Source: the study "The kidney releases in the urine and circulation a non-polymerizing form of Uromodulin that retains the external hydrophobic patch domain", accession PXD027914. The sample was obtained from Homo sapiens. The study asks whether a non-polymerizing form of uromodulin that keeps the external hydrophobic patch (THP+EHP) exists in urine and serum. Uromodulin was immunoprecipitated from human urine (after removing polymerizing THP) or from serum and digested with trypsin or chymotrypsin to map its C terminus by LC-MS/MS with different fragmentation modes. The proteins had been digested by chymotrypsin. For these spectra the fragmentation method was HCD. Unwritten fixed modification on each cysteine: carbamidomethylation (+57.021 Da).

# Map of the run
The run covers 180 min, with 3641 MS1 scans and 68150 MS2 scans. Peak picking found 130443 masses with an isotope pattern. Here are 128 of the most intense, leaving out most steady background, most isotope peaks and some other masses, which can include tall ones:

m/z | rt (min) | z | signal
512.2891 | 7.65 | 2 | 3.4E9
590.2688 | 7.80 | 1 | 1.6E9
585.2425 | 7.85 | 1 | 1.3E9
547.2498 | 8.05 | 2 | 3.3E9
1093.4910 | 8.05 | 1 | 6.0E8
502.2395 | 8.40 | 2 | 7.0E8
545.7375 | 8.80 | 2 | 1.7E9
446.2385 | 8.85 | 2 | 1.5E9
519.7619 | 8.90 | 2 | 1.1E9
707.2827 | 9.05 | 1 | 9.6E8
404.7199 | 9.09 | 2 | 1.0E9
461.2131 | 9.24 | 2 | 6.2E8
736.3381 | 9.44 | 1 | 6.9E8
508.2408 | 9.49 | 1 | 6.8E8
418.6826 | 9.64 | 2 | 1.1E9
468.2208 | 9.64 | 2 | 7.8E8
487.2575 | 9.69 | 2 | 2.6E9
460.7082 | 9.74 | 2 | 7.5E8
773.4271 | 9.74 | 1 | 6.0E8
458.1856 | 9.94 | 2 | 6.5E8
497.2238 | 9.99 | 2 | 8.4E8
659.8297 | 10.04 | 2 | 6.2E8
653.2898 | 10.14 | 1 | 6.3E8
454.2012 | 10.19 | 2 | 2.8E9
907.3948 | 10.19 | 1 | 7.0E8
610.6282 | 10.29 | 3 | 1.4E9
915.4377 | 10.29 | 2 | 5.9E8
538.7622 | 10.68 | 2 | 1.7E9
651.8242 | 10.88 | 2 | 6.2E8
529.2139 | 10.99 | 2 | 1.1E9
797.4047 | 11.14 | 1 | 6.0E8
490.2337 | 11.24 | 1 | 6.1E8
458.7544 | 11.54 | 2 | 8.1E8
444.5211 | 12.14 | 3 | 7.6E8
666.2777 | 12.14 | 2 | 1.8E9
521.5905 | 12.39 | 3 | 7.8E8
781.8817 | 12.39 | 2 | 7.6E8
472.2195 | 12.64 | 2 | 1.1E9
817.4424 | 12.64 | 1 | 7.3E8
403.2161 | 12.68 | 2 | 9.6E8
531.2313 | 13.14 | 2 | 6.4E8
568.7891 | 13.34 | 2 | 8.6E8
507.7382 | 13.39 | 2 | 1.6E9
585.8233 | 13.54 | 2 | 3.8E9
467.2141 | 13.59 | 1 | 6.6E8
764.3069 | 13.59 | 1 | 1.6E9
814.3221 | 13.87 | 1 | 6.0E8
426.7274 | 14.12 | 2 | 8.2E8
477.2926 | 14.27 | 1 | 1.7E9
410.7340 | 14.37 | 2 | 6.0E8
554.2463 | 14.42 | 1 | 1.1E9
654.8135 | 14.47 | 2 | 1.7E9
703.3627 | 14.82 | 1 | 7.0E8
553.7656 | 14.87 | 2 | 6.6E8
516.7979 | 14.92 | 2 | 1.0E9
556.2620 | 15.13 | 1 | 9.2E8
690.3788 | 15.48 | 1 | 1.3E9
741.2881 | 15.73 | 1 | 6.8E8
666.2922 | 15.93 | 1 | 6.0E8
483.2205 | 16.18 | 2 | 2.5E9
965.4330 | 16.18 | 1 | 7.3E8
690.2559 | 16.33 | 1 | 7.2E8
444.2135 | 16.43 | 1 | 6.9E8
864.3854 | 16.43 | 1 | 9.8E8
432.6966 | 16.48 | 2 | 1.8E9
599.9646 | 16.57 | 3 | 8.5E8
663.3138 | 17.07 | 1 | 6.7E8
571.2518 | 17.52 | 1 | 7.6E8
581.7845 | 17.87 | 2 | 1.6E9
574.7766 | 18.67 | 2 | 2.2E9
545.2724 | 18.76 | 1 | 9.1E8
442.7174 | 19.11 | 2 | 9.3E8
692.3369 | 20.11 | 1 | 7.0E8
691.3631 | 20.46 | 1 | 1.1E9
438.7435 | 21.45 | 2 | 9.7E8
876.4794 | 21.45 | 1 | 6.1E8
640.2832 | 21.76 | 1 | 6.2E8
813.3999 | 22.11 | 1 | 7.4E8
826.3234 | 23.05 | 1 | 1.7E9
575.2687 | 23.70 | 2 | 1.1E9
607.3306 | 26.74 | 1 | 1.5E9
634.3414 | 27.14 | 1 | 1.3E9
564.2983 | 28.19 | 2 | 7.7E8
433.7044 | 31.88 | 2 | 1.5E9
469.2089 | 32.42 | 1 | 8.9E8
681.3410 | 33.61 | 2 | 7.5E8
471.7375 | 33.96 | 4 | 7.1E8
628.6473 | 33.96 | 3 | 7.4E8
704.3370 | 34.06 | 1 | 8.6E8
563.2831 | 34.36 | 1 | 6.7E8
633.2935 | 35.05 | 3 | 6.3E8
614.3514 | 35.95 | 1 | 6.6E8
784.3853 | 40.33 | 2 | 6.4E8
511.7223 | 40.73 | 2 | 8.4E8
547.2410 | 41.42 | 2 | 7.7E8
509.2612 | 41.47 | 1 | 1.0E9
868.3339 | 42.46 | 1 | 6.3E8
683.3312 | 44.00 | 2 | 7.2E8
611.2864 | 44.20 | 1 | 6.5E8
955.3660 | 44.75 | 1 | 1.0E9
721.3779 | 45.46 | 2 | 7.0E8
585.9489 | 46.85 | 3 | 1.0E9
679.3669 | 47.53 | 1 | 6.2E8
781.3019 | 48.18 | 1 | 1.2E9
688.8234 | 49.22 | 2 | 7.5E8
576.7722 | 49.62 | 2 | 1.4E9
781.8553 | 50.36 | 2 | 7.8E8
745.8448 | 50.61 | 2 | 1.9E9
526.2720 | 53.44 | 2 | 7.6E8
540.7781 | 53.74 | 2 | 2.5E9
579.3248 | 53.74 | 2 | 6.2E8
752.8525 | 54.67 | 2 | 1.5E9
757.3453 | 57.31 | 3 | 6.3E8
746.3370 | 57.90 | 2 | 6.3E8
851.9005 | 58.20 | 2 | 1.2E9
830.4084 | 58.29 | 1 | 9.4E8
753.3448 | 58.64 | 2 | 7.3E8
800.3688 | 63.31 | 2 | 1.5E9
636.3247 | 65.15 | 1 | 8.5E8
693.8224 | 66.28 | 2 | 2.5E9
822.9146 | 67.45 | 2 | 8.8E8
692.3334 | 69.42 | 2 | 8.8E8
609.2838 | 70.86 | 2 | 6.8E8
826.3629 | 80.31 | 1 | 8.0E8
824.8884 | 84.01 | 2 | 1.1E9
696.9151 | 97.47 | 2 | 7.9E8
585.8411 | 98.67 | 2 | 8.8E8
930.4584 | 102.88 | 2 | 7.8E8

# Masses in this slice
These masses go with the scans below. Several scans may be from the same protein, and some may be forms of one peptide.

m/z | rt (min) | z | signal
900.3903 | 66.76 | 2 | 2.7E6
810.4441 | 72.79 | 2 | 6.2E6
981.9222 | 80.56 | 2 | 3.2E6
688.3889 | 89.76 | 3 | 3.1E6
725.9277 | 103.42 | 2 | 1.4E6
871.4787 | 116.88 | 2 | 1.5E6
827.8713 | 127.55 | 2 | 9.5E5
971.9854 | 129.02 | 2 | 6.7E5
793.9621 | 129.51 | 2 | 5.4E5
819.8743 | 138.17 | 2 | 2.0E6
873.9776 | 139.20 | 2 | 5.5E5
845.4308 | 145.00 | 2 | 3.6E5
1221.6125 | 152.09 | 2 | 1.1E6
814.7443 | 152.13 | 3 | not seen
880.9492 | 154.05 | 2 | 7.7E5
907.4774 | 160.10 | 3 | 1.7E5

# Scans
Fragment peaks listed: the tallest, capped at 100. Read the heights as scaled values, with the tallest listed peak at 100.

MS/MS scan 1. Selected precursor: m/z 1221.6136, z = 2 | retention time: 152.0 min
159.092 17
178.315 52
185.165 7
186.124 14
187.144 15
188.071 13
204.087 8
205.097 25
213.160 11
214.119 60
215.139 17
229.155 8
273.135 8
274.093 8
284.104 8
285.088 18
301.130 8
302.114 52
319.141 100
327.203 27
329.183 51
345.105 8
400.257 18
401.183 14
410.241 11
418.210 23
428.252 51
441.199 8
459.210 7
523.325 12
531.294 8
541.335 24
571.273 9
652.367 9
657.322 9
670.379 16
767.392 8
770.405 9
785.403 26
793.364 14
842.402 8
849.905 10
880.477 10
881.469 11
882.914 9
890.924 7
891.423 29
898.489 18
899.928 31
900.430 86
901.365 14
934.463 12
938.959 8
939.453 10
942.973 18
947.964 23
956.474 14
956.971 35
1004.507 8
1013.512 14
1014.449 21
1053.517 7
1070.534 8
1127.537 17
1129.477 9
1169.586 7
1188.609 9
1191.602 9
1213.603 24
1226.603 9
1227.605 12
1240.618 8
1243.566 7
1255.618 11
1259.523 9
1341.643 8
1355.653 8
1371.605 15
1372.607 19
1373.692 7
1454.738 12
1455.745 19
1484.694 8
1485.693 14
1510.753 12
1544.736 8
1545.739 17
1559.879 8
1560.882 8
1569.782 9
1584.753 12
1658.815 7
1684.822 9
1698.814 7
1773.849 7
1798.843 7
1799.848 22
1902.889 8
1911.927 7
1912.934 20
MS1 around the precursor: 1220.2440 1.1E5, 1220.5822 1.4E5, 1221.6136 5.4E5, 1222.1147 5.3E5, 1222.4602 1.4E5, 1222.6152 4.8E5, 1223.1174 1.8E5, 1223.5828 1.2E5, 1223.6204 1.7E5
Explained peaks: 205.10: y1+ +W | 319.14: y2+ +N | 418.21: y3+ +V | 531.29: y4+ +I | 1544.74: y14+ | 215.14: b2+ +TL | 329.18: b3+ +N | 428.25: b4+ +V | 541.34: b5+ +L | 670.38: b6+ +E | 785.40: b7+ +D | 898.49: b8+ +L | 1070.53: b10+ +GD | 1255.62: b12+ +GQ | 1454.74: b14+ +KA | 1798.84: b17+ +NDD | 899.93: b17++ | 1911.93: b18+ +I | 956.47: b18++ | 301.13: y2-H2O+ | 302.11: y2-NH3+ | 401.18: y3-NH3+ | 1355.65: y12-NH3+ | 410.24: b4-H2O+ | 523.33: b5-H2O+ | 652.37: b6-H2O+ | 767.39: b7-H2O+ | 880.48: b8-H2O+ | 881.47: b8-NH3+ | 1053.52: b10-NH3+ | 890.92: b17-H2O++ | 891.42: b17-NH3++ | 947.96: b18-NH3++ | 1004.51: b19-NH3++ | 187.14: a2+ | 400.26: a4+ | 185.17: internal-VL-CO | 186.12: internal-NV-CO | 213.16: internal-VL | 214.12: internal-NV | 327.20: internal-LNV | 345.11: internal-NDD | 159.09: imm. W | 1455.75: b14+ 13C
Putative IDs:
1. TLNVLEDLGDGQKANDDIIVNW (0.99)

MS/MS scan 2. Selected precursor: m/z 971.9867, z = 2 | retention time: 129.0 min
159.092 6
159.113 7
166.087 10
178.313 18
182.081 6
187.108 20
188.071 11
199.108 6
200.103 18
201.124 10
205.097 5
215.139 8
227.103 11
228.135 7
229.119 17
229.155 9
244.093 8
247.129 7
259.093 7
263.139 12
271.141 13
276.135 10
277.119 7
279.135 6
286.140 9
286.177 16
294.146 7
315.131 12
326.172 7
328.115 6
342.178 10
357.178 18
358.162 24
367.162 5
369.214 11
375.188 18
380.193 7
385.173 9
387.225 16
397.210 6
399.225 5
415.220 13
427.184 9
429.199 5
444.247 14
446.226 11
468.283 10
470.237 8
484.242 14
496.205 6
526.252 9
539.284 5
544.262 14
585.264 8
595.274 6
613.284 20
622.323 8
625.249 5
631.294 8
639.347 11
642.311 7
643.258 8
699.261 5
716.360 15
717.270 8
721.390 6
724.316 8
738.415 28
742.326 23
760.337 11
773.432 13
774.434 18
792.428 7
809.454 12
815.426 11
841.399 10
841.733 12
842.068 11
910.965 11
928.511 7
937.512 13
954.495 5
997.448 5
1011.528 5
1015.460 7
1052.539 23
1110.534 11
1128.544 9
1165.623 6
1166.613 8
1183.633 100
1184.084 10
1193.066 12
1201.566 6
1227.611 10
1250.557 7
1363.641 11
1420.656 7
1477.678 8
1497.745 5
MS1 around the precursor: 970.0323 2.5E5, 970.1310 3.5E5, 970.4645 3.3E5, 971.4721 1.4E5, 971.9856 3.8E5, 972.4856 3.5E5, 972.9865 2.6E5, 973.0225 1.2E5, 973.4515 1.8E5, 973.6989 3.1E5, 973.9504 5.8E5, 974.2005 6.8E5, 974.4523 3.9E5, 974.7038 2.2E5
Explained peaks: 247.13: y2+ +DL | 375.19: y3+ +Q | 446.23: y4+ +A | 716.36: y7+ +GNV | 815.43: y8+ +V | 928.51: y9+ +L | 1183.63: y12+ +PGT | 187.11: b2+ +SV | 286.18: b3+ +V | 415.22: b4+ +E | 544.26: b5+ +E | 631.29: b6+ +S | 760.34: b7+ +E | 1015.46: b10+ +PGT | 1128.54: b11+ +L | 1227.61: b12+ +V | 1497.75: b15+ +GNV | 229.12: y2-H2O+ | 357.18: y3-H2O+ | 358.16: y3-NH3+ | 429.20: y4-NH3+ | 642.31: y6-NH3+ | 1165.62: y12-H2O+ | 1166.61: y12-NH3+ | 397.21: b4-H2O+ | 526.25: b5-H2O+ | 613.28: b6-H2O+ | 742.33: b7-H2O+ | 997.45: b10-H2O+ | 1110.53: b11-H2O+ | 159.11: a2+ | 387.23: a4+ | 199.11: internal-EP-CO | 200.10: internal-AQ | 215.14: internal-TL | 227.10: internal-EP | 244.09: internal-QD | 259.09: internal-EE | 271.14: internal-VGN | 315.13: internal-AQD | 342.18: internal-GNVA | 369.21: internal-PGTL | 385.17: internal-EPGT | 468.28: internal-PGTLV
Putative IDs:
1. SVVEESEPGTLVGNVAQDL (0.99)

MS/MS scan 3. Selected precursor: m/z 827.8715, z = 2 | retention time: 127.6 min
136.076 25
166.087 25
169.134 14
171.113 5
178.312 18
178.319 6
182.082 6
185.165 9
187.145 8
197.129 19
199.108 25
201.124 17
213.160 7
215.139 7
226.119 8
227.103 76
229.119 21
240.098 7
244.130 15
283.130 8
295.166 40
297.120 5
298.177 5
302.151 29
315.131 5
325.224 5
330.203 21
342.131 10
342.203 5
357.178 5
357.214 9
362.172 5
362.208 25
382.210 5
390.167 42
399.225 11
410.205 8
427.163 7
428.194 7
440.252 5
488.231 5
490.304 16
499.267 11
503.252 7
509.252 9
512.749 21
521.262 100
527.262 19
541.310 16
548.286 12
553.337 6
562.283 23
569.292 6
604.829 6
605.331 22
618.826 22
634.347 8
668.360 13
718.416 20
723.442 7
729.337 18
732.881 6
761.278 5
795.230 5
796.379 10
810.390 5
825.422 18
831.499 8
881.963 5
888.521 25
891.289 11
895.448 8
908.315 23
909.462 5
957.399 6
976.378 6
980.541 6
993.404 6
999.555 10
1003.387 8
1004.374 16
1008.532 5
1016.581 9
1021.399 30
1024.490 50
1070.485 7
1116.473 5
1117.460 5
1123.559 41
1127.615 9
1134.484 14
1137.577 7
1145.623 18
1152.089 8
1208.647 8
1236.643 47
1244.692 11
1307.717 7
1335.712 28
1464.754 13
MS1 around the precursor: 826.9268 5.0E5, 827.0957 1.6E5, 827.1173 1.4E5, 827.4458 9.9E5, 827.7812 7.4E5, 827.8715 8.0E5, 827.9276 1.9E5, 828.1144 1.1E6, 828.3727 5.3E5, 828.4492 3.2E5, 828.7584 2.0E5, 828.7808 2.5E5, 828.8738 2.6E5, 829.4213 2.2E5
Explained peaks: 295.17: y2+ +YL | 521.26: y4+ +PE | 634.35: y5+ +I | 908.32: b7+ | 1021.40: b8+ +L | 1134.48: b9+ +I | 503.25: y4-H2O+ | 197.13: b2-CH4SO+ | 891.29: b7-NH3+ | 957.40: b8-CH4SO+ | 1003.39: b8-H2O+ | 1004.37: b8-NH3+ | 1070.49: b9-CH4SO+ | 1116.47: b9-H2O+ | 1117.46: b9-NH3+ | 993.40: a8+ | 136.08: imm. Y
Putative IDs:
1. IM[Oxidation]DNCEELIPEYL (0.90)

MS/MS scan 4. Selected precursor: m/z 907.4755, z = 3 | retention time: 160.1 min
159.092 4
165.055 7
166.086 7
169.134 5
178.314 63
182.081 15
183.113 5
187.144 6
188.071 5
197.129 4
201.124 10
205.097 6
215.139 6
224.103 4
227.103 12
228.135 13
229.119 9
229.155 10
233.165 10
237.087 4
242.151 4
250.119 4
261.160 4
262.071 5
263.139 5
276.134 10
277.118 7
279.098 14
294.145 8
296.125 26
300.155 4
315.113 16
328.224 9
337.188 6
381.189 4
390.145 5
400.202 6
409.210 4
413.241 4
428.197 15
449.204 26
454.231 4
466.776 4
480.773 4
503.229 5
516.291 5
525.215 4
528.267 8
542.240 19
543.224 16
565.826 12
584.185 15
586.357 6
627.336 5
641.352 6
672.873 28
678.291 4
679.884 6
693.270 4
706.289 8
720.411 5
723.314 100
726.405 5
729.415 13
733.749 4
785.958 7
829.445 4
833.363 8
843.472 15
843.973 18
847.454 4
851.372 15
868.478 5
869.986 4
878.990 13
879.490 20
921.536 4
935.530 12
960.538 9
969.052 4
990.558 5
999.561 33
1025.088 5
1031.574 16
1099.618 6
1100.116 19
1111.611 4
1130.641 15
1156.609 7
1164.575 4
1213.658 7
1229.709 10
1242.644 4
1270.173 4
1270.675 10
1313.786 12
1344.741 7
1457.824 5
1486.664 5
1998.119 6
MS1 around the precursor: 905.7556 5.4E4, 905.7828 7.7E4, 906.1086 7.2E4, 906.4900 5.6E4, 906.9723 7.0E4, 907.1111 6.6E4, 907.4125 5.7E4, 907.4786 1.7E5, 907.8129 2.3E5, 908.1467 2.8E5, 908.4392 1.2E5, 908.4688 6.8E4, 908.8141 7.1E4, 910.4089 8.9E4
Explained peaks: 182.08: y1+ +Y | 296.13: y2+ +N | 409.21: y3+ +I | 723.31: y6+ +PGC | 851.37: y7+ +Q | 586.36: b5+ | 847.45: b8+ +SSS | 960.54: b9+ +L | 480.77: b9++ | 1031.57: b10+ +A | 516.29: b10++ | 1130.64: b11+ +V | 565.83: b11++ | 1229.71: b12+ +V | 1344.74: b13+ +D | 672.87: b13++ | 1457.82: b14+ +L | 729.42: b14++ | 785.96: b15++ +I | 843.47: b16++ +D | 878.99: b17++ +A | 935.53: b18++ +I | 1998.12: b19+ +Q | 999.56: b19++ | 1156.61: b22++ +PGC | 1270.17: b24++ +IN | 279.10: y2-NH3+ | 706.29: y6-NH3+ | 227.10: b2-NH3+ | 228.14: b4-H2O++ | 829.45: b8-H2O+ | 720.41: b14-H2O++ | 869.99: b17-H2O++ | 990.56: b19-H2O++ | 183.11: internal-IS-H2O | 187.14: internal-TI-CO | 197.13: internal-TI-H2O | 201.12: internal-IS | 215.14: internal-TI | 229.12: internal-DL | 242.15: internal-IQ | 300.16: internal-IDA | 315.11: internal-PGC | 413.24: internal-LIDA | 428.20: internal-PGCI | 542.24: internal-PGCIN | 843.97: b16++ 13C | 879.49: b17++ 13C | 1270.68: b24++ 13C
Putative IDs:
1. KDKTISSSLAVVDLIDAIQPGCINY (0.99)

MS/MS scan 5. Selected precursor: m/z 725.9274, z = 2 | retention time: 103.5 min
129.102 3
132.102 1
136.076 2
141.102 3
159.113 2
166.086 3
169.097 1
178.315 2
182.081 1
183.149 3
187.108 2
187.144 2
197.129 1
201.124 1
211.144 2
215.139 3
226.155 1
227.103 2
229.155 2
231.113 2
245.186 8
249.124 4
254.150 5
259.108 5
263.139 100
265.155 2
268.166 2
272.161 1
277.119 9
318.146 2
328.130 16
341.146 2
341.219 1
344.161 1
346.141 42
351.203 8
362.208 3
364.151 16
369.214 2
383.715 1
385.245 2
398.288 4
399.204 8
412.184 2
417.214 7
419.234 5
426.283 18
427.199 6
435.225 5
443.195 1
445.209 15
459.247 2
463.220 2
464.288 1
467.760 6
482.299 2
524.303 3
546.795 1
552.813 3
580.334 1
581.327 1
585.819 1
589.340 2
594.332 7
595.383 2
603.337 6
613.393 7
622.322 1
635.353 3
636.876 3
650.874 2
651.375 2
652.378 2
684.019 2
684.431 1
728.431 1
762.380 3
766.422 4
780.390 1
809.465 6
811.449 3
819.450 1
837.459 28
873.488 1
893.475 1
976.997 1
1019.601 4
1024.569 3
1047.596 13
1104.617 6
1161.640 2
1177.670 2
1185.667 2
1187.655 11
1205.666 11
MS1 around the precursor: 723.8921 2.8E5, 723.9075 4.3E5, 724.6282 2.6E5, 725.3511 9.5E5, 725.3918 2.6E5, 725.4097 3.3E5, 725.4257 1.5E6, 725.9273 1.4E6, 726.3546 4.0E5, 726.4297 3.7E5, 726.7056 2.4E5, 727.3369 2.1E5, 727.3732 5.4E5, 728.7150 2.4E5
Explained peaks: 132.10: y1+ +L | 245.19: y2+ +L | 613.39: y6+ | 684.43: y7+ +A | 1024.57: y10+ +PEN | 426.28: b4+ | 652.38: b6+ +PE | 766.42: b7+ +N | 383.72: b7++ | 837.46: b8+ +A | 419.23: b8++ | 467.76: b9++ +P | 1047.60: b10+ +I | 524.30: b10++ | 1104.62: b11+ +G | 552.81: b11++ | 1205.67: b12+ +T | 603.34: b12++ | 385.25: y4-H2O+ | 595.38: y6-H2O+ | 635.35: b6-NH3+ | 819.45: b8-H2O+ | 459.25: b9-NH3++ | 1187.66: b12-H2O+ | 594.33: b12-H2O++ | 650.87: b13-H2O++ | 398.29: a4+ | 809.47: a8+ | 1019.60: a10+ | 1177.67: a12+ | 254.15: internal-IGT-H2O | 268.17: internal-GIP | 272.16: internal-IGT | 341.15: internal-PEN | 369.21: internal-PIGT | 412.18: internal-PENA | 482.30: internal-PIGTL | 622.32: internal-PENAPI | 651.38: b13-H2O++ 13C
Putative IDs:
1. RVGIPENAPIGTLL at M+1 (0.99)

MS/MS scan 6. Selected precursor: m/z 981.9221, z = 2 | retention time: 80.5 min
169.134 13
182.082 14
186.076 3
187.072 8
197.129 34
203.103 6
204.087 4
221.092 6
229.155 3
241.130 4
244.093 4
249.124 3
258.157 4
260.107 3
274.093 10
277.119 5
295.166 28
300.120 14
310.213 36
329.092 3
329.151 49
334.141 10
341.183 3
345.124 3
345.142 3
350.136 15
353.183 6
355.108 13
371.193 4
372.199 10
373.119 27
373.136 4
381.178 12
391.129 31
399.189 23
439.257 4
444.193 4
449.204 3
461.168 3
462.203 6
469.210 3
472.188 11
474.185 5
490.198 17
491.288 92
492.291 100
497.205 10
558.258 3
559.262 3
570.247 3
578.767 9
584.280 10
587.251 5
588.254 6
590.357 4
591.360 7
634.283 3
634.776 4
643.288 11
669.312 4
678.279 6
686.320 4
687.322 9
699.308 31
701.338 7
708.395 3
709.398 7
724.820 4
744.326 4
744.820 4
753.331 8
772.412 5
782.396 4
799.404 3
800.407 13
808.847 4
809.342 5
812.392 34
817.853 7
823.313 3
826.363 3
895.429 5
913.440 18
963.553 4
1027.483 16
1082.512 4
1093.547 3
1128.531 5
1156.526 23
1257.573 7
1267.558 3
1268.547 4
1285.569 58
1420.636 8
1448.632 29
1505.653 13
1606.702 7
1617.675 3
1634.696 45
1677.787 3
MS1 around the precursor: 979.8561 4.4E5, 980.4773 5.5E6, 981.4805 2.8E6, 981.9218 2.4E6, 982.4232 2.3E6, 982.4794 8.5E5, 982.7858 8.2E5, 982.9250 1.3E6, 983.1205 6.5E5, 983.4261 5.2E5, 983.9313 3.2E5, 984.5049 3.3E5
Explained peaks: 182.08: y1+ +Y | 329.15: y2+ +F | 678.28: y5+ +YGE | 258.16: b2+ +TR | 372.20: b3+ +N | 584.28: b5+ +PD | 699.31: b6+ +D | 812.39: b7+ +I | 913.44: b8+ +T | 1027.48: b9+ +N | 1156.53: b10+ +E | 578.77: b10++ | 1285.57: b11+ +E | 643.29: b11++ | 1448.63: b12+ +Y | 724.82: b12++ | 1505.65: b13+ +G | 753.33: b13++ | 1634.70: b14+ +E | 817.85: b14++ | 497.21: y4-H2O+ | 241.13: b2-NH3+ | 895.43: b8-H2O+ | 1267.56: b11-H2O+ | 1268.55: b11-NH3+ | 634.28: b11-H2O++ | 634.78: b11-NH3++ | 744.33: b13-H2O++ | 744.82: b13-NH3++ | 1617.68: b14-NH3+ | 808.85: b14-H2O++ | 809.34: b14-NH3++ | 1128.53: a10+ | 1257.57: a11+ | 1420.64: a12+ | 1606.70: a14+ | 334.14: internal-GEF | 345.14: internal-TNE | 350.14: internal-EYG | 373.14: internal-NEE | 474.19: internal-TNEE
Putative IDs:
1. TRNPDDITNEEYGEFY (0.99)

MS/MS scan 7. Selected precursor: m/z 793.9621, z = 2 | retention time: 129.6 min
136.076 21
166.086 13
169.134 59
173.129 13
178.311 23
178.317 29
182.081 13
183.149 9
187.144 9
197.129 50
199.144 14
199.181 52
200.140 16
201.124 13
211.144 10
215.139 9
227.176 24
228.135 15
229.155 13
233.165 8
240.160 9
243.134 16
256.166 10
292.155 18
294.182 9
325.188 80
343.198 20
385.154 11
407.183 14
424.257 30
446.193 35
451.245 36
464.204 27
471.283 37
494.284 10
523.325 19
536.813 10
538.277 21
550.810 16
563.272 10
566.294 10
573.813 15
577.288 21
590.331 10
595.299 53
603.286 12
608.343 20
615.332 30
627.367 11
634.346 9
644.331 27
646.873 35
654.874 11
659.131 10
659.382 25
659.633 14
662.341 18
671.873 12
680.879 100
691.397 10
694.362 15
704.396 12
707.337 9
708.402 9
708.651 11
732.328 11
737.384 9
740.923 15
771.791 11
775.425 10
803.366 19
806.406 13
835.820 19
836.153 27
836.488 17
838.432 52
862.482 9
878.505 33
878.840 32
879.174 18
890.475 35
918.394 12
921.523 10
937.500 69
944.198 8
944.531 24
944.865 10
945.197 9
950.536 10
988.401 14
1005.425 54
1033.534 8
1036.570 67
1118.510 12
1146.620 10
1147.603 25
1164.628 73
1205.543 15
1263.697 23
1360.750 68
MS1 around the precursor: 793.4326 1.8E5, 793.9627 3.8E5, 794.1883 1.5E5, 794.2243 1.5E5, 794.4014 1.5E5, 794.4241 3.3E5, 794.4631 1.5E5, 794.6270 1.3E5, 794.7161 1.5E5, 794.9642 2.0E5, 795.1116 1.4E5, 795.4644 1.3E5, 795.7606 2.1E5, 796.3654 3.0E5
Explained peaks: 471.28: y4+ | 608.34: y5+ +H | 737.38: y6+ +E | 838.43: y7+ +T | 937.50: y8+ +V | 1036.57: y9+ +V | 1164.63: y10+ +Q | 1263.70: y11+ +V | 1360.75: y12+ +P | 680.88: y12++ | 227.18: b2+ +LL | 243.13: y2-H2O+ | 590.33: y5-H2O+ | 1146.62: y10-H2O+ | 1147.60: y10-NH3+ | 573.81: y10-H2O++ | 671.87: y12-H2O++ | 199.18: a2+ | 325.19: internal-PVQ | 424.26: internal-PVQV | 523.33: internal-PVQVV
Putative IDs:
1. LLPVQVVTEHPLEL (0.99)

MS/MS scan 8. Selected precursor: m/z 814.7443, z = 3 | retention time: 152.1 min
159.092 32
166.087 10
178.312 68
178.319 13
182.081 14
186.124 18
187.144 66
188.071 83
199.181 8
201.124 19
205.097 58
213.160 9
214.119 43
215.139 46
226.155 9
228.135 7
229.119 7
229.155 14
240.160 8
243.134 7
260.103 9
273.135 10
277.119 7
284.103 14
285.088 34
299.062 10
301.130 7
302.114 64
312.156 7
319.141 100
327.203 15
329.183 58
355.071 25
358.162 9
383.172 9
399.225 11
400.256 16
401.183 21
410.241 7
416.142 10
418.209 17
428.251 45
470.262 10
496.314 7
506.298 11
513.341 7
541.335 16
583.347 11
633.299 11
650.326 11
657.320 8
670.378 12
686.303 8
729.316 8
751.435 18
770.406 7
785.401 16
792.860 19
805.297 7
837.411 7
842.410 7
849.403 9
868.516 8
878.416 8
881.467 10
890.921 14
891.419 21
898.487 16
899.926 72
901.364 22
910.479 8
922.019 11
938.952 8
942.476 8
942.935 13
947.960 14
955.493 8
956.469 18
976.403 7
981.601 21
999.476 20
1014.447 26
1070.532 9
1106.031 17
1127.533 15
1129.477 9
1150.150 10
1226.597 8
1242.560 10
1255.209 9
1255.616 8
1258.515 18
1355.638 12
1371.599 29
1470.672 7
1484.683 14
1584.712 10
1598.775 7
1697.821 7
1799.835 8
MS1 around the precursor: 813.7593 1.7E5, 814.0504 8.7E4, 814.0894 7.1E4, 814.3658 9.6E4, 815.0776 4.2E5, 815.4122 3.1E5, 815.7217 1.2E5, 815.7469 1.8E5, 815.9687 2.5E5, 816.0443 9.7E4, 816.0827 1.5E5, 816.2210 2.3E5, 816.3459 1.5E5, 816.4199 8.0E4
The same neutral mass as scan 1, in a different charge state and at about the same time. The peaks in common include that scan's b8+, b10+, b12+, b17++, b18++, y1+, y2+ and y3+.
Explained peaks: 205.10: y1+ +W | 319.14: y2+ +N | 418.21: y3+ +V | 215.14: b2+ +TL | 329.18: b3+ +N | 428.25: b4+ +V | 541.34: b5+ +L | 670.38: b6+ +E | 785.40: b7+ +D | 898.49: b8+ +L | 1070.53: b10+ +GD | 1255.62: b12+ +GQ | 842.41: b16++ | 899.93: b17++ +D | 956.47: b18++ +I | 301.13: y2-H2O+ | 302.11: y2-NH3+ | 401.18: y3-NH3+ | 878.42: y16-NH3++ | 942.94: y17-NH3++ | 999.48: y18-NH3++ | 1106.03: y20-NH3++ | 312.16: b3-NH3+ | 410.24: b4-H2O+ | 881.47: b8-NH3+ | 890.92: b17-H2O++ | 891.42: b17-NH3++ | 947.96: b18-NH3++ | 187.14: a2+ | 400.26: a4+ | 513.34: a5+ | 186.12: internal-NV-CO | 201.12: internal-DL-CO | 213.16: internal-VL | 214.12: internal-NV | 228.14: internal-LN | 229.12: internal-DL | 243.13: internal-LE | 327.20: internal-LNV | 358.16: internal-LED | 416.14: internal-ANDD | 159.09: imm. W
Putative IDs:
1. TLNVLEDLGDGQKANDDIIVNW (0.99)

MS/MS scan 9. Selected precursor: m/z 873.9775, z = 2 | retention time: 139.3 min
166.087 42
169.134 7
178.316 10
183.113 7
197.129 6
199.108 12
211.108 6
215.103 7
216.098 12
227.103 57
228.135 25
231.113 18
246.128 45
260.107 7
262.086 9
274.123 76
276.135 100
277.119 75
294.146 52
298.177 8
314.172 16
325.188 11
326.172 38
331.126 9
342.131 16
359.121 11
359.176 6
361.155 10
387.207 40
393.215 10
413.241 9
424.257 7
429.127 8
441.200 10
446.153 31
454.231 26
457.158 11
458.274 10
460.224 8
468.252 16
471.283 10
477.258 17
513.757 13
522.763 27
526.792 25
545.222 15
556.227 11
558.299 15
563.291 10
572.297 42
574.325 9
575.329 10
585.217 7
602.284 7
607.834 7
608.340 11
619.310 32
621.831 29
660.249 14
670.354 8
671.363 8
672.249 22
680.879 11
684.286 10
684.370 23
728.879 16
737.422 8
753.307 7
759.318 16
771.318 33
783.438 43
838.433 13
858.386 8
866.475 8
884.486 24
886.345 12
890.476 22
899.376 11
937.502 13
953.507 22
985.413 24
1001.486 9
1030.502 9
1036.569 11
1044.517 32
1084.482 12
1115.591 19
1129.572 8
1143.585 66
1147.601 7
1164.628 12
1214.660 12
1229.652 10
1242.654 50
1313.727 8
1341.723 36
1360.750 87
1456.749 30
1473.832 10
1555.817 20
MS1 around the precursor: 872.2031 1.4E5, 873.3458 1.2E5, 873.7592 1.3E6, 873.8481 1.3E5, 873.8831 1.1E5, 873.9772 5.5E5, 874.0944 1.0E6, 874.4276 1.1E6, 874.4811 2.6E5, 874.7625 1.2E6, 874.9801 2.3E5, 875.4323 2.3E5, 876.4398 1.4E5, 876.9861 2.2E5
Relative to scan 7, the neutral mass is about 160.03 Da heavier. Shared peaks include that scan's y4+, y5+, y7+, y8+, y9+, y10+, y12+ and y12++. Moved by the same mass: that scan's b2+ to 387.21 (b3+ here).
Explained peaks: 471.28: y4+ | 608.34: y5+ +H | 838.43: y7+ +TE | 937.50: y8+ +V | 1036.57: y9+ +V | 1164.63: y10+ +Q | 1360.75: y12+ +PV | 680.88: y12++ | 1473.83: y13+ +L | 737.42: y13++ | 274.12: b2+ +CL | 387.21: b3+ +L | 1147.60: y10-NH3+ | 246.13: a2+
Putative IDs:
1. CLLPVQVVTEHPLEL (0.99)

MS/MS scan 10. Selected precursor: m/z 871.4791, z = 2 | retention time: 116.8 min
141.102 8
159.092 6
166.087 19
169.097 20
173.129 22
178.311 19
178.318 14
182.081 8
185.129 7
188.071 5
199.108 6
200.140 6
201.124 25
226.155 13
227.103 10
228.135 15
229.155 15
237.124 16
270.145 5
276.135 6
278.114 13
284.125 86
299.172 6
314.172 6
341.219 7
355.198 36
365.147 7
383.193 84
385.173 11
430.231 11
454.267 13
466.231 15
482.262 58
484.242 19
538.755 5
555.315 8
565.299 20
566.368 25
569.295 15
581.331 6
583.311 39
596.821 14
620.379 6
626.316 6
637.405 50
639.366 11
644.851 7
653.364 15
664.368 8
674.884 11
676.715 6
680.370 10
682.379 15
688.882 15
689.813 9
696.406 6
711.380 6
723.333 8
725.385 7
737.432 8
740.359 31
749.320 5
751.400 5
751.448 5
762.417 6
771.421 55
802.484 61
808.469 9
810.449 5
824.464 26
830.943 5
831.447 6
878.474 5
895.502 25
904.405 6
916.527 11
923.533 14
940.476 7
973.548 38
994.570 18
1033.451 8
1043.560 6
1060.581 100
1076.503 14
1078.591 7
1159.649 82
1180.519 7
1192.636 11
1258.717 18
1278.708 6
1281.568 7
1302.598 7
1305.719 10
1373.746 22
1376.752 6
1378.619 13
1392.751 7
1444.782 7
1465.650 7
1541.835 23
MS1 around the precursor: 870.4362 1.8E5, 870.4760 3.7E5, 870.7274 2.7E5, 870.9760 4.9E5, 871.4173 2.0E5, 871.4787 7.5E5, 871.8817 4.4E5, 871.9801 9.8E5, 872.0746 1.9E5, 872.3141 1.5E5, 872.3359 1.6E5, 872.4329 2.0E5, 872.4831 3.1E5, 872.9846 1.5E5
Explained peaks: 166.09: y1+ +F | 237.12: y2+ +A | 802.48: y7+ | 916.53: y8+ +N | 973.55: y9+ +G | 1060.58: y10+ +S | 1159.65: y11+ +V | 1258.72: y12+ +V | 1373.75: y13+ +D | 1444.78: y14+ +A | 1541.84: y15+ +P | 771.42: y15++ | 201.12: b2+ +VT | 484.24: b5+ +PAD | 583.31: b6+ +V | 682.38: b7+ +V | 940.48: b10+ +SGN | 1278.71: b13+ +PKL | 1392.75: b14+ +N | 1043.56: y10-NH3+ | 762.42: y15-H2O++ | 466.23: b5-H2O+ | 565.30: b6-H2O+ | 664.37: b7-H2O+ | 751.40: b8-H2O+ | 173.13: a2+ | 555.32: a6+ | 270.15: internal-TPA | 284.13: internal-PAD | 299.17: internal-NLA | 314.17: internal-DVV | 341.22: internal-LNL | 383.19: internal-PADV | 385.17: internal-TPAD | 482.26: internal-PADVV | 566.37: internal-PKLNL | 569.30: internal-PADVVS | 637.41: internal-PKLNLA
Putative IDs:
1. VTPADVVSGNPKLNLAF (0.99)

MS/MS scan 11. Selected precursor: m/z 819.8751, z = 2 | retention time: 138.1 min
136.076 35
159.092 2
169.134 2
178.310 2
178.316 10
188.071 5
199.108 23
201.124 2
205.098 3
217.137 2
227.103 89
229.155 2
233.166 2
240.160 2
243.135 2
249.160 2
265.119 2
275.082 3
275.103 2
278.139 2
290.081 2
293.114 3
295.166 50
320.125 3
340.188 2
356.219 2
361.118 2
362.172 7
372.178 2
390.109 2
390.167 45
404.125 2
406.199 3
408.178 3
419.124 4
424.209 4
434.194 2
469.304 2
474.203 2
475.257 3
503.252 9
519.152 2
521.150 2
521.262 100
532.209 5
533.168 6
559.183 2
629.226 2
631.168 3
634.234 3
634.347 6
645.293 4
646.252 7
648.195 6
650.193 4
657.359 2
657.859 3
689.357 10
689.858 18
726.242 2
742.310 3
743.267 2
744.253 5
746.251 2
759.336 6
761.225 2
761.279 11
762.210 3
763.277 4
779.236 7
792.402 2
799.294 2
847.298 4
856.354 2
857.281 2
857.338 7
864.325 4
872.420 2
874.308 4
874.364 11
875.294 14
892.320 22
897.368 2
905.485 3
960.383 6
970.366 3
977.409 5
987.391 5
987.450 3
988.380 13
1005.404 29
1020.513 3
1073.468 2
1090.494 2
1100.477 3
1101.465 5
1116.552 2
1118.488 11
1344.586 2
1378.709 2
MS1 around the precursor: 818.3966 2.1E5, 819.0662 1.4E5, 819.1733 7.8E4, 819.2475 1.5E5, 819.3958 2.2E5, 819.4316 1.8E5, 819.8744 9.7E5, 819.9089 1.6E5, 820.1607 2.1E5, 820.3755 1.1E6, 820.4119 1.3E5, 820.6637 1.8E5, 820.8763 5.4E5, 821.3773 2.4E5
Relative to scan 3, this peptide measures about 15.99 Da lighter. The peaks in common include scan 3's y2+, y4+ and y5+. Shifted by that mass: that scan's b7+ to 892.32, b8+ to 1005.40, b9+ to 1118.49.
Explained peaks: 295.17: y2+ +YL | 424.21: y3+ +E | 521.26: y4+ +P | 634.35: y5+ +I | 474.20: b4+ | 634.23: b5+ +C | 763.28: b6+ +E | 892.32: b7+ +E | 1005.40: b8+ +L | 1118.49: b9+ +I | 1344.59: b11+ +PE | 406.20: y3-H2O+ | 503.25: y4-H2O+ | 746.25: b6-NH3+ | 874.31: b7-H2O+ | 875.29: b7-NH3+ | 987.39: b8-H2O+ | 988.38: b8-NH3+ | 1100.48: b9-H2O+ | 1101.47: b9-NH3+ | 217.14: a2+ | 864.33: a7+ | 977.41: a8+ | 1090.49: a9+ | 199.11: internal-PE-CO | 227.10: internal-PE | 243.14: internal-EL | 265.12: internal-EY-CO | 275.08: internal-NC | 275.10: internal-EY-H2O | 290.08: internal-CE | 293.11: internal-EY | 340.19: internal-IPE | 356.22: internal-ELI | 361.12: internal-MDN | 372.18: internal-EEL | 390.11: internal-DNC | 390.17: internal-PEY | 404.13: internal-NCE | 419.12: internal-CEE | 519.15: internal-DNCE | 521.15: internal-MDNC | 532.21: internal-CEEL | 533.17: internal-NCEE | 136.08: imm. Y
Putative IDs:
1. IMDNCEELIPEYL (0.99)

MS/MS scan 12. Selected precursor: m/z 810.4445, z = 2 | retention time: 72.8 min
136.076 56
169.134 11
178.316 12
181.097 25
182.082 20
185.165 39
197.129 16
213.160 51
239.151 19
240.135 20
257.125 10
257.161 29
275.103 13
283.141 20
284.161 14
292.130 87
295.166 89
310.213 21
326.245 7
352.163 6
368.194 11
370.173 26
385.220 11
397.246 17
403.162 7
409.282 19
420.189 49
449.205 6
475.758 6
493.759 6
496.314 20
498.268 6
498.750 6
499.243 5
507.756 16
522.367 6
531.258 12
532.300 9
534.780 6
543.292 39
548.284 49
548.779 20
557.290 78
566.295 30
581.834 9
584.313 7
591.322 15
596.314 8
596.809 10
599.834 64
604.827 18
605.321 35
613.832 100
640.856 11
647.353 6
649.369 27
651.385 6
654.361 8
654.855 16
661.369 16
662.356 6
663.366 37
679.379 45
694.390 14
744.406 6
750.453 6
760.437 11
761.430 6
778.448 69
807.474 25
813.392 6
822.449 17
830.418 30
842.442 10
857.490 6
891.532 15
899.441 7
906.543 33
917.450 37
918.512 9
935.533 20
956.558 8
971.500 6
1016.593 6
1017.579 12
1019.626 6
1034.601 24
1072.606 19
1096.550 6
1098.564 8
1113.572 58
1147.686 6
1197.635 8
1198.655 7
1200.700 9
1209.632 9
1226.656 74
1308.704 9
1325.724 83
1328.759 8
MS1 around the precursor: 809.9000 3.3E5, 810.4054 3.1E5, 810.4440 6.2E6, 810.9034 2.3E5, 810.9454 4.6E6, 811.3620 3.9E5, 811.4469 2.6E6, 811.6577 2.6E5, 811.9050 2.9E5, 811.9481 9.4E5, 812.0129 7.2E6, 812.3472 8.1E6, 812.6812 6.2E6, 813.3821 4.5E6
Explained peaks: 182.08: y1+ +Y | 295.17: y2+ +I | 1072.61: y10+ | 1200.70: y11+ +K | 1328.76: y12+ +Q | 292.13: b2+ +YQ | 420.19: b3+ +Q | 548.28: b4+ +K | 830.42: b7+ +PGQ | 917.45: b8+ +S | 507.76: b9++ +P | 1113.57: b10+ +V | 557.29: b10++ | 1226.66: b11+ +L | 613.83: b11++ | 1325.72: b12+ +V | 663.37: b12++ | 275.10: b2-NH3+ | 403.16: b3-NH3+ | 531.26: b4-NH3+ | 813.39: b7-NH3+ | 899.44: b8-H2O+ | 498.75: b9-H2O++ | 499.24: b9-NH3++ | 1096.55: b10-NH3+ | 548.78: b10-NH3++ | 1209.63: b11-NH3+ | 604.83: b11-H2O++ | 605.32: b11-NH3++ | 1308.70: b12-NH3+ | 654.36: b12-H2O++ | 654.86: b12-NH3++ | 1198.66: a11+ | 169.13: internal-PV-CO | 185.17: internal-VL-CO | 197.13: internal-PV | 213.16: internal-VL | 257.13: internal-QQ | 257.16: internal-QK | 283.14: internal-PGQ | 284.16: internal-SPV | 310.21: internal-PVL | 326.25: internal-LVI | 370.17: internal-PGQS | 385.22: internal-QQK | 397.25: internal-SPVL | 409.28: internal-PVLV | 522.37: internal-PVLVI | 566.30: internal-PGQSPV | 136.08: imm. Y
Putative IDs:
1. YQQKPGQSPVLVIY (0.99)

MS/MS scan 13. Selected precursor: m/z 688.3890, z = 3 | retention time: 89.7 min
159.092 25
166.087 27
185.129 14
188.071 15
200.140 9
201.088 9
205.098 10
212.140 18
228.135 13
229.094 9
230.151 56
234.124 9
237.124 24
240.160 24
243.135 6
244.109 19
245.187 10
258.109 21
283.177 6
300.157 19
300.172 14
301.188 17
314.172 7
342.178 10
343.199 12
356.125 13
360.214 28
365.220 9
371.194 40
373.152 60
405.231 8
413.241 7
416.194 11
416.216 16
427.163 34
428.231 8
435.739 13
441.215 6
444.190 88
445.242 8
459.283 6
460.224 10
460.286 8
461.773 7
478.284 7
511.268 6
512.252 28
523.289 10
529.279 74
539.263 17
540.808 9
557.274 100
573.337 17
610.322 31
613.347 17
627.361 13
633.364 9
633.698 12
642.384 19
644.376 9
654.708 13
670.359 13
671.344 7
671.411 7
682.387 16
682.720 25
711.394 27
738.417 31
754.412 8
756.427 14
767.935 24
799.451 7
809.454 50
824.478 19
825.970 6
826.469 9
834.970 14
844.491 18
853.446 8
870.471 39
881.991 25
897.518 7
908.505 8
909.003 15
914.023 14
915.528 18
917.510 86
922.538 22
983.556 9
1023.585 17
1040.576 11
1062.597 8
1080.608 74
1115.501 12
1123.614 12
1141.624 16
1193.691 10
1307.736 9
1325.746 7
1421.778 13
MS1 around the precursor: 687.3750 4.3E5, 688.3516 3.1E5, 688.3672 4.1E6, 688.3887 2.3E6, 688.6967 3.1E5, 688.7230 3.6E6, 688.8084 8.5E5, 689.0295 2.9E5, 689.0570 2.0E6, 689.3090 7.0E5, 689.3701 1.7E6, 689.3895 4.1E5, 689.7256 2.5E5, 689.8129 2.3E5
Explained peaks: 166.09: y1+ +F | 237.12: y2+ +A | 365.22: y3+ +K | 523.29: y5+ +GT | 610.32: y6+ +S | 738.42: y7+ +K | 809.45: y8+ +A | 405.23: y8++ | 922.54: y9+ +I | 461.77: y9++ | 1023.59: y10+ +T | 1080.61: y11+ +G | 540.81: y11++ | 1193.69: y12+ +L | 1307.74: y13+ +N | 1421.78: y14+ +N | 711.39: y14++ | 767.94: y15++ +I | 824.48: y16++ +L | 881.99: y17++ +D | 917.51: y18++ +A | 654.71: y19+++ +K | 230.15: b2+ +TK | 301.19: b3+ +A | 416.22: b4+ +D | 642.38: b6+ +LI | 756.43: b7+ +N | 870.47: b8+ +N | 435.74: b8++ | 983.56: b9+ +L | 1040.58: b10+ +G | 1141.62: b11+ +T | 1325.75: b13+ +IA | 799.45: b16++ +KSG | 914.02: b18++ +TK | 1062.60: y11-H2O+ | 908.51: y18-H2O++ | 909.00: y18-NH3++ | 212.14: b2-H2O+ | 283.18: b3-H2O+ | 853.45: b8-NH3+ | 1123.61: b11-H2O+ | 682.39: prec-H2O+++ | 682.72: prec-NH3+++ | 185.13: internal-IA | 200.14: internal-KA | 228.14: internal-IN | 229.09: internal-NN | 300.16: internal-ADL | 342.18: internal-INN | 343.20: internal-GTIA | 413.24: internal-ADLI
Putative IDs:
1. TKADLINNLGTIAKSGTKAF (0.99)

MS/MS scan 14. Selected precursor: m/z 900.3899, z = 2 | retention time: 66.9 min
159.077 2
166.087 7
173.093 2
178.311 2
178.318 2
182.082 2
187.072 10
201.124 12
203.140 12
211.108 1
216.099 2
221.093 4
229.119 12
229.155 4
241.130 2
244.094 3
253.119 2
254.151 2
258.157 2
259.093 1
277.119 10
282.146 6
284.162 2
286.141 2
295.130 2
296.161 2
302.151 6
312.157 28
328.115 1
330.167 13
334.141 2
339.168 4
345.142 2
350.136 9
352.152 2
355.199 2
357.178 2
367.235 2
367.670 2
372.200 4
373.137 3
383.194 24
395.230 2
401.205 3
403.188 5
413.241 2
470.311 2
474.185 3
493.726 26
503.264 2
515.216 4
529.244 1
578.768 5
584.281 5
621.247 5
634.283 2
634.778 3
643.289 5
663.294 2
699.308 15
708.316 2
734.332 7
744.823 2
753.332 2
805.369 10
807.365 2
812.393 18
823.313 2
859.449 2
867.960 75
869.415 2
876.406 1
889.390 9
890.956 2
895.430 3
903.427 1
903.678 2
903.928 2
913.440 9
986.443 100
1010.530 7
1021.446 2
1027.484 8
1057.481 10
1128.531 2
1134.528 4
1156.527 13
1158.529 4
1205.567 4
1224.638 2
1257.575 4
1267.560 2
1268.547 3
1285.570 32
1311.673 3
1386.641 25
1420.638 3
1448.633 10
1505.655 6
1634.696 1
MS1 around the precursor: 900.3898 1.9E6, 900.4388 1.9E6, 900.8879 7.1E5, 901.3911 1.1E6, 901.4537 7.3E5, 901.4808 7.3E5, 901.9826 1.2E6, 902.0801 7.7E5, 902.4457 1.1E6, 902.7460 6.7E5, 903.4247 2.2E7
Against scan 6, the neutral mass is about 163.06 Da lighter. Shared peaks include that scan's b10+, b10++, b11+, b11++, b12+, b13+, b13++ and b14+. Shifted by that mass: that scan's y2+ to 166.09 (y1+ here), y5+ to 515.22 (y4+ here).
Explained peaks: 166.09: y1+ +F | 295.13: y2+ +E | 352.15: y3+ +G | 515.22: y4+ +Y | 258.16: b2+ +TR | 372.20: b3+ +N | 584.28: b5+ +PD | 699.31: b6+ +D | 812.39: b7+ +I | 913.44: b8+ +T | 1027.48: b9+ +N | 1156.53: b10+ +E | 578.77: b10++ | 1285.57: b11+ +E | 643.29: b11++ | 1448.63: b12+ +Y | 1505.66: b13+ +G | 753.33: b13++ | 1634.70: b14+ +E | 277.12: y2-H2O+ | 334.14: y3-H2O+ | 241.13: b2-NH3+ | 895.43: b8-H2O+ | 1267.56: b11-H2O+ | 1268.55: b11-NH3+ | 634.28: b11-H2O++ | 634.78: b11-NH3++ | 744.82: b13-NH3++ | 1128.53: a10+ | 1257.58: a11+ | 1420.64: a12+ | 312.16: internal-DIT-H2O | 328.12: internal-PDD | 330.17: internal-DIT | 345.14: internal-TNE | 350.14: internal-EYG | 373.14: internal-NEE | 474.19: internal-TNEE
Putative IDs:
1. TRNPDDITNEEYGEF (0.99)

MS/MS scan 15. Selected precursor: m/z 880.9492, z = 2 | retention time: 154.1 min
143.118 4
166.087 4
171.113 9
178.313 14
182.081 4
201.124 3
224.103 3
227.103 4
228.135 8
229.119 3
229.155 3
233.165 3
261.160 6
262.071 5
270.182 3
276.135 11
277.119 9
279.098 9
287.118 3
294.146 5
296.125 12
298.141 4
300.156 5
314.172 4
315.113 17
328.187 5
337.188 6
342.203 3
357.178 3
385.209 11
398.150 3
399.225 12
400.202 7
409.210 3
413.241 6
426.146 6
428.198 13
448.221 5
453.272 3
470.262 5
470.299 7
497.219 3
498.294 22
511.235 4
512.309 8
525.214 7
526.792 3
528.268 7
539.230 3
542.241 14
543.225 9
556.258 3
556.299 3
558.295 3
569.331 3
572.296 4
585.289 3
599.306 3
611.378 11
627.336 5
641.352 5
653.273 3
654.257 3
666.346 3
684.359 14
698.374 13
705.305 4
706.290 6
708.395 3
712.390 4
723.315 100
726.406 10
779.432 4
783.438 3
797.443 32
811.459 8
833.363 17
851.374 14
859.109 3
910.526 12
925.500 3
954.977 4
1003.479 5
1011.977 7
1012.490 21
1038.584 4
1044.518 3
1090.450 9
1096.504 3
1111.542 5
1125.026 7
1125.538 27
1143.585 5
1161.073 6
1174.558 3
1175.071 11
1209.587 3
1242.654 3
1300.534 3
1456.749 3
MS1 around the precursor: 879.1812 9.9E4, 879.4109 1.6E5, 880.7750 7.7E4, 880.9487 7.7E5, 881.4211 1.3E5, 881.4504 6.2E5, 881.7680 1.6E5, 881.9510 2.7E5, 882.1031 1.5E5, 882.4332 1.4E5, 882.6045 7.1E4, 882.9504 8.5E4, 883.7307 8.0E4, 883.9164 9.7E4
Against scan 4, the neutral mass is about 959.52 Da lighter. Shared peaks include that scan's y1+, y2+, y3+, y6+ and y7+. Shifted by that mass: that scan's b12+ to 270.18 (b3+ here), b14+ to 498.29 (b5+ here), b19+ to 1038.58 (b10+ here).
Explained peaks: 182.08: y1+ +Y | 296.13: y2+ +N | 409.21: y3+ +I | 723.32: y6+ +PGC | 851.37: y7+ +Q | 171.11: b2+ +AV | 270.18: b3+ +V | 385.21: b4+ +D | 498.29: b5+ +L | 611.38: b6+ +I | 726.41: b7+ +D | 797.44: b8+ +A | 910.53: b9+ +I | 1038.58: b10+ +Q | 279.10: y2-NH3+ | 706.29: y6-NH3+ | 708.40: b7-H2O+ | 779.43: b8-H2O+ | 143.12: a2+ | 470.30: a5+ | 300.16: internal-IDA | 314.17: internal-VVD | 315.11: internal-PGC | 328.19: internal-VDL | 342.20: internal-DLI | 413.24: internal-LIDA | 428.20: internal-PGCI | 542.24: internal-PGCIN
Putative IDs:
1. AVVDLIDAIQPGCINY (0.99)

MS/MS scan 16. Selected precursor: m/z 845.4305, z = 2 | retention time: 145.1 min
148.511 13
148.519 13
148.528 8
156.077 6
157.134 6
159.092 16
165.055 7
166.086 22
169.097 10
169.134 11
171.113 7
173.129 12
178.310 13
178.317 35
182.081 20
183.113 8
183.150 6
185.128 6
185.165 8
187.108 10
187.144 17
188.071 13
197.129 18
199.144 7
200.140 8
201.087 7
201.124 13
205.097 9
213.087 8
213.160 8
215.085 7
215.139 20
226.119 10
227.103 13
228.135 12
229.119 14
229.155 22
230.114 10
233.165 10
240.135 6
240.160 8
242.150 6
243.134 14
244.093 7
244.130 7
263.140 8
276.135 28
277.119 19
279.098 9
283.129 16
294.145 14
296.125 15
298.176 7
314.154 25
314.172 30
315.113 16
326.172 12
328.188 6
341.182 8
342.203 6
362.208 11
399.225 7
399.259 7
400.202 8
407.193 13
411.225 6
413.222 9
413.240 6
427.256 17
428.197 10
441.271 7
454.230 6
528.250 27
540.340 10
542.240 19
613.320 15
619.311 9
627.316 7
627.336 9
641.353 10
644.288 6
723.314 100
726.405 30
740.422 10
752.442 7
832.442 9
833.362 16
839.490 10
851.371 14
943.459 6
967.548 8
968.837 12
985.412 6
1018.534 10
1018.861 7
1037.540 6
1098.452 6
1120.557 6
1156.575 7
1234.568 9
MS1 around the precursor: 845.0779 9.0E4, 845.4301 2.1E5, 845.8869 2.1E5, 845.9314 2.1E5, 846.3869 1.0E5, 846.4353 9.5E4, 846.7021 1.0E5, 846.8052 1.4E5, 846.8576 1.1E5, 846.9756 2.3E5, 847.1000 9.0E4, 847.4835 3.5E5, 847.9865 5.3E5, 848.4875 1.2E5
Compared with scan 15, this peptide measures about 71.04 Da lighter. The peaks in common include scan 15's y1+, y2+, y6+ and y7+. Moved by the same mass: scan 15's b3+ to 199.14 (b2+ here), b4+ to 314.17 (b3+ here), b5+ to 427.26 (b4+ here), b6+ to 540.34 (b5+ here), b8+ to 726.41 (b7+ here).
Explained peaks: 182.08: y1+ +Y | 296.13: y2+ +N | 723.31: y6+ | 851.37: y7+ +Q | 199.14: b2+ +VV | 314.17: b3+ +D | 427.26: b4+ +L | 540.34: b5+ +I | 726.41: b7+ +DA | 839.49: b8+ +I | 967.55: b9+ +Q | 279.10: y2-NH3+ | 399.26: a4+ | 315.11: internal-PGC | 328.19: internal-VDL | 342.20: internal-DLI | 413.24: internal-LIDA | 428.20: internal-PGCI | 441.27: internal-VDLI | 542.24: internal-PGCIN
Putative IDs:
1. VVDLIDAIQPGCINY (0.99)

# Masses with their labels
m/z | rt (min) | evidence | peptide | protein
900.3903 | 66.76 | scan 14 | TRNPDDITNEEYGEF | HSP90AA1 (or a close relative)
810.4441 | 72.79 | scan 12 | YQQKPGQSPVLVIY | IGLV3-1
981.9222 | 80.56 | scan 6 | TRNPDDITNEEYGEFY | HSP90AA1
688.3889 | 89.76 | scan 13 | TKADLINNLGTIAKSGTKAF | HSP90AA1 (or a close relative)
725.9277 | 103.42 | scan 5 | RVGIPENAPIGTLL at M+1 | PCDHGC5
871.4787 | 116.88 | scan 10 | VTPADVVSGNPKLNLAF | PLS3 (or a close relative)
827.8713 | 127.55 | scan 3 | IM[Oxidation]DNCEELIPEYL | HSP90AA1 (or a close relative)
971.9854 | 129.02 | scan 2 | SVVEESEPGTLVGNVAQDL | PCDHGC5
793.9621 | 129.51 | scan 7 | LLPVQVVTEHPLEL | PCDHGC5
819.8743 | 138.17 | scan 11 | IMDNCEELIPEYL | HSP90AA1 (or a close relative)
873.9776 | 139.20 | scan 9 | CLLPVQVVTEHPLEL | PCDHGC5
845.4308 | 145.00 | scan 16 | VVDLIDAIQPGCINY | PLS3
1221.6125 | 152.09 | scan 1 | TLNVLEDLGDGQKANDDIIVNW | PLS3
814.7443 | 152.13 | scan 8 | TLNVLEDLGDGQKANDDIIVNW | PLS3
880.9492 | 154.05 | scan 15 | AVVDLIDAIQPGCINY | PLS3
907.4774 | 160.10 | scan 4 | KDKTISSSLAVVDLIDAIQPGCINY | PLS3

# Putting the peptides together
- Scans 1, 4, 8, 10, 15 and 16: 5 peptides of Plastin-3 (PLS3, P13797). These scans cover residues 353-369, 506-527 and 545-569 of its 630 residues. 1 of the peptides could also come from a close relative.
- Scans 2, 5, 7 and 9: 4 peptides of Protocadherin gamma-C5 (PCDHGC5, Q9Y5F6). These scans cover residues 34-52, 102-116 and 248-261 of its 944 residues.
- Scans 3, 6, 11, 13 and 14: 4 peptides of Heat shock protein HSP 90-alpha (HSP90AA1, P07900). These scans cover residues 99-118, 298-313 and 370-382 of its 732 residues. 3 of the peptides could also come from a close relative.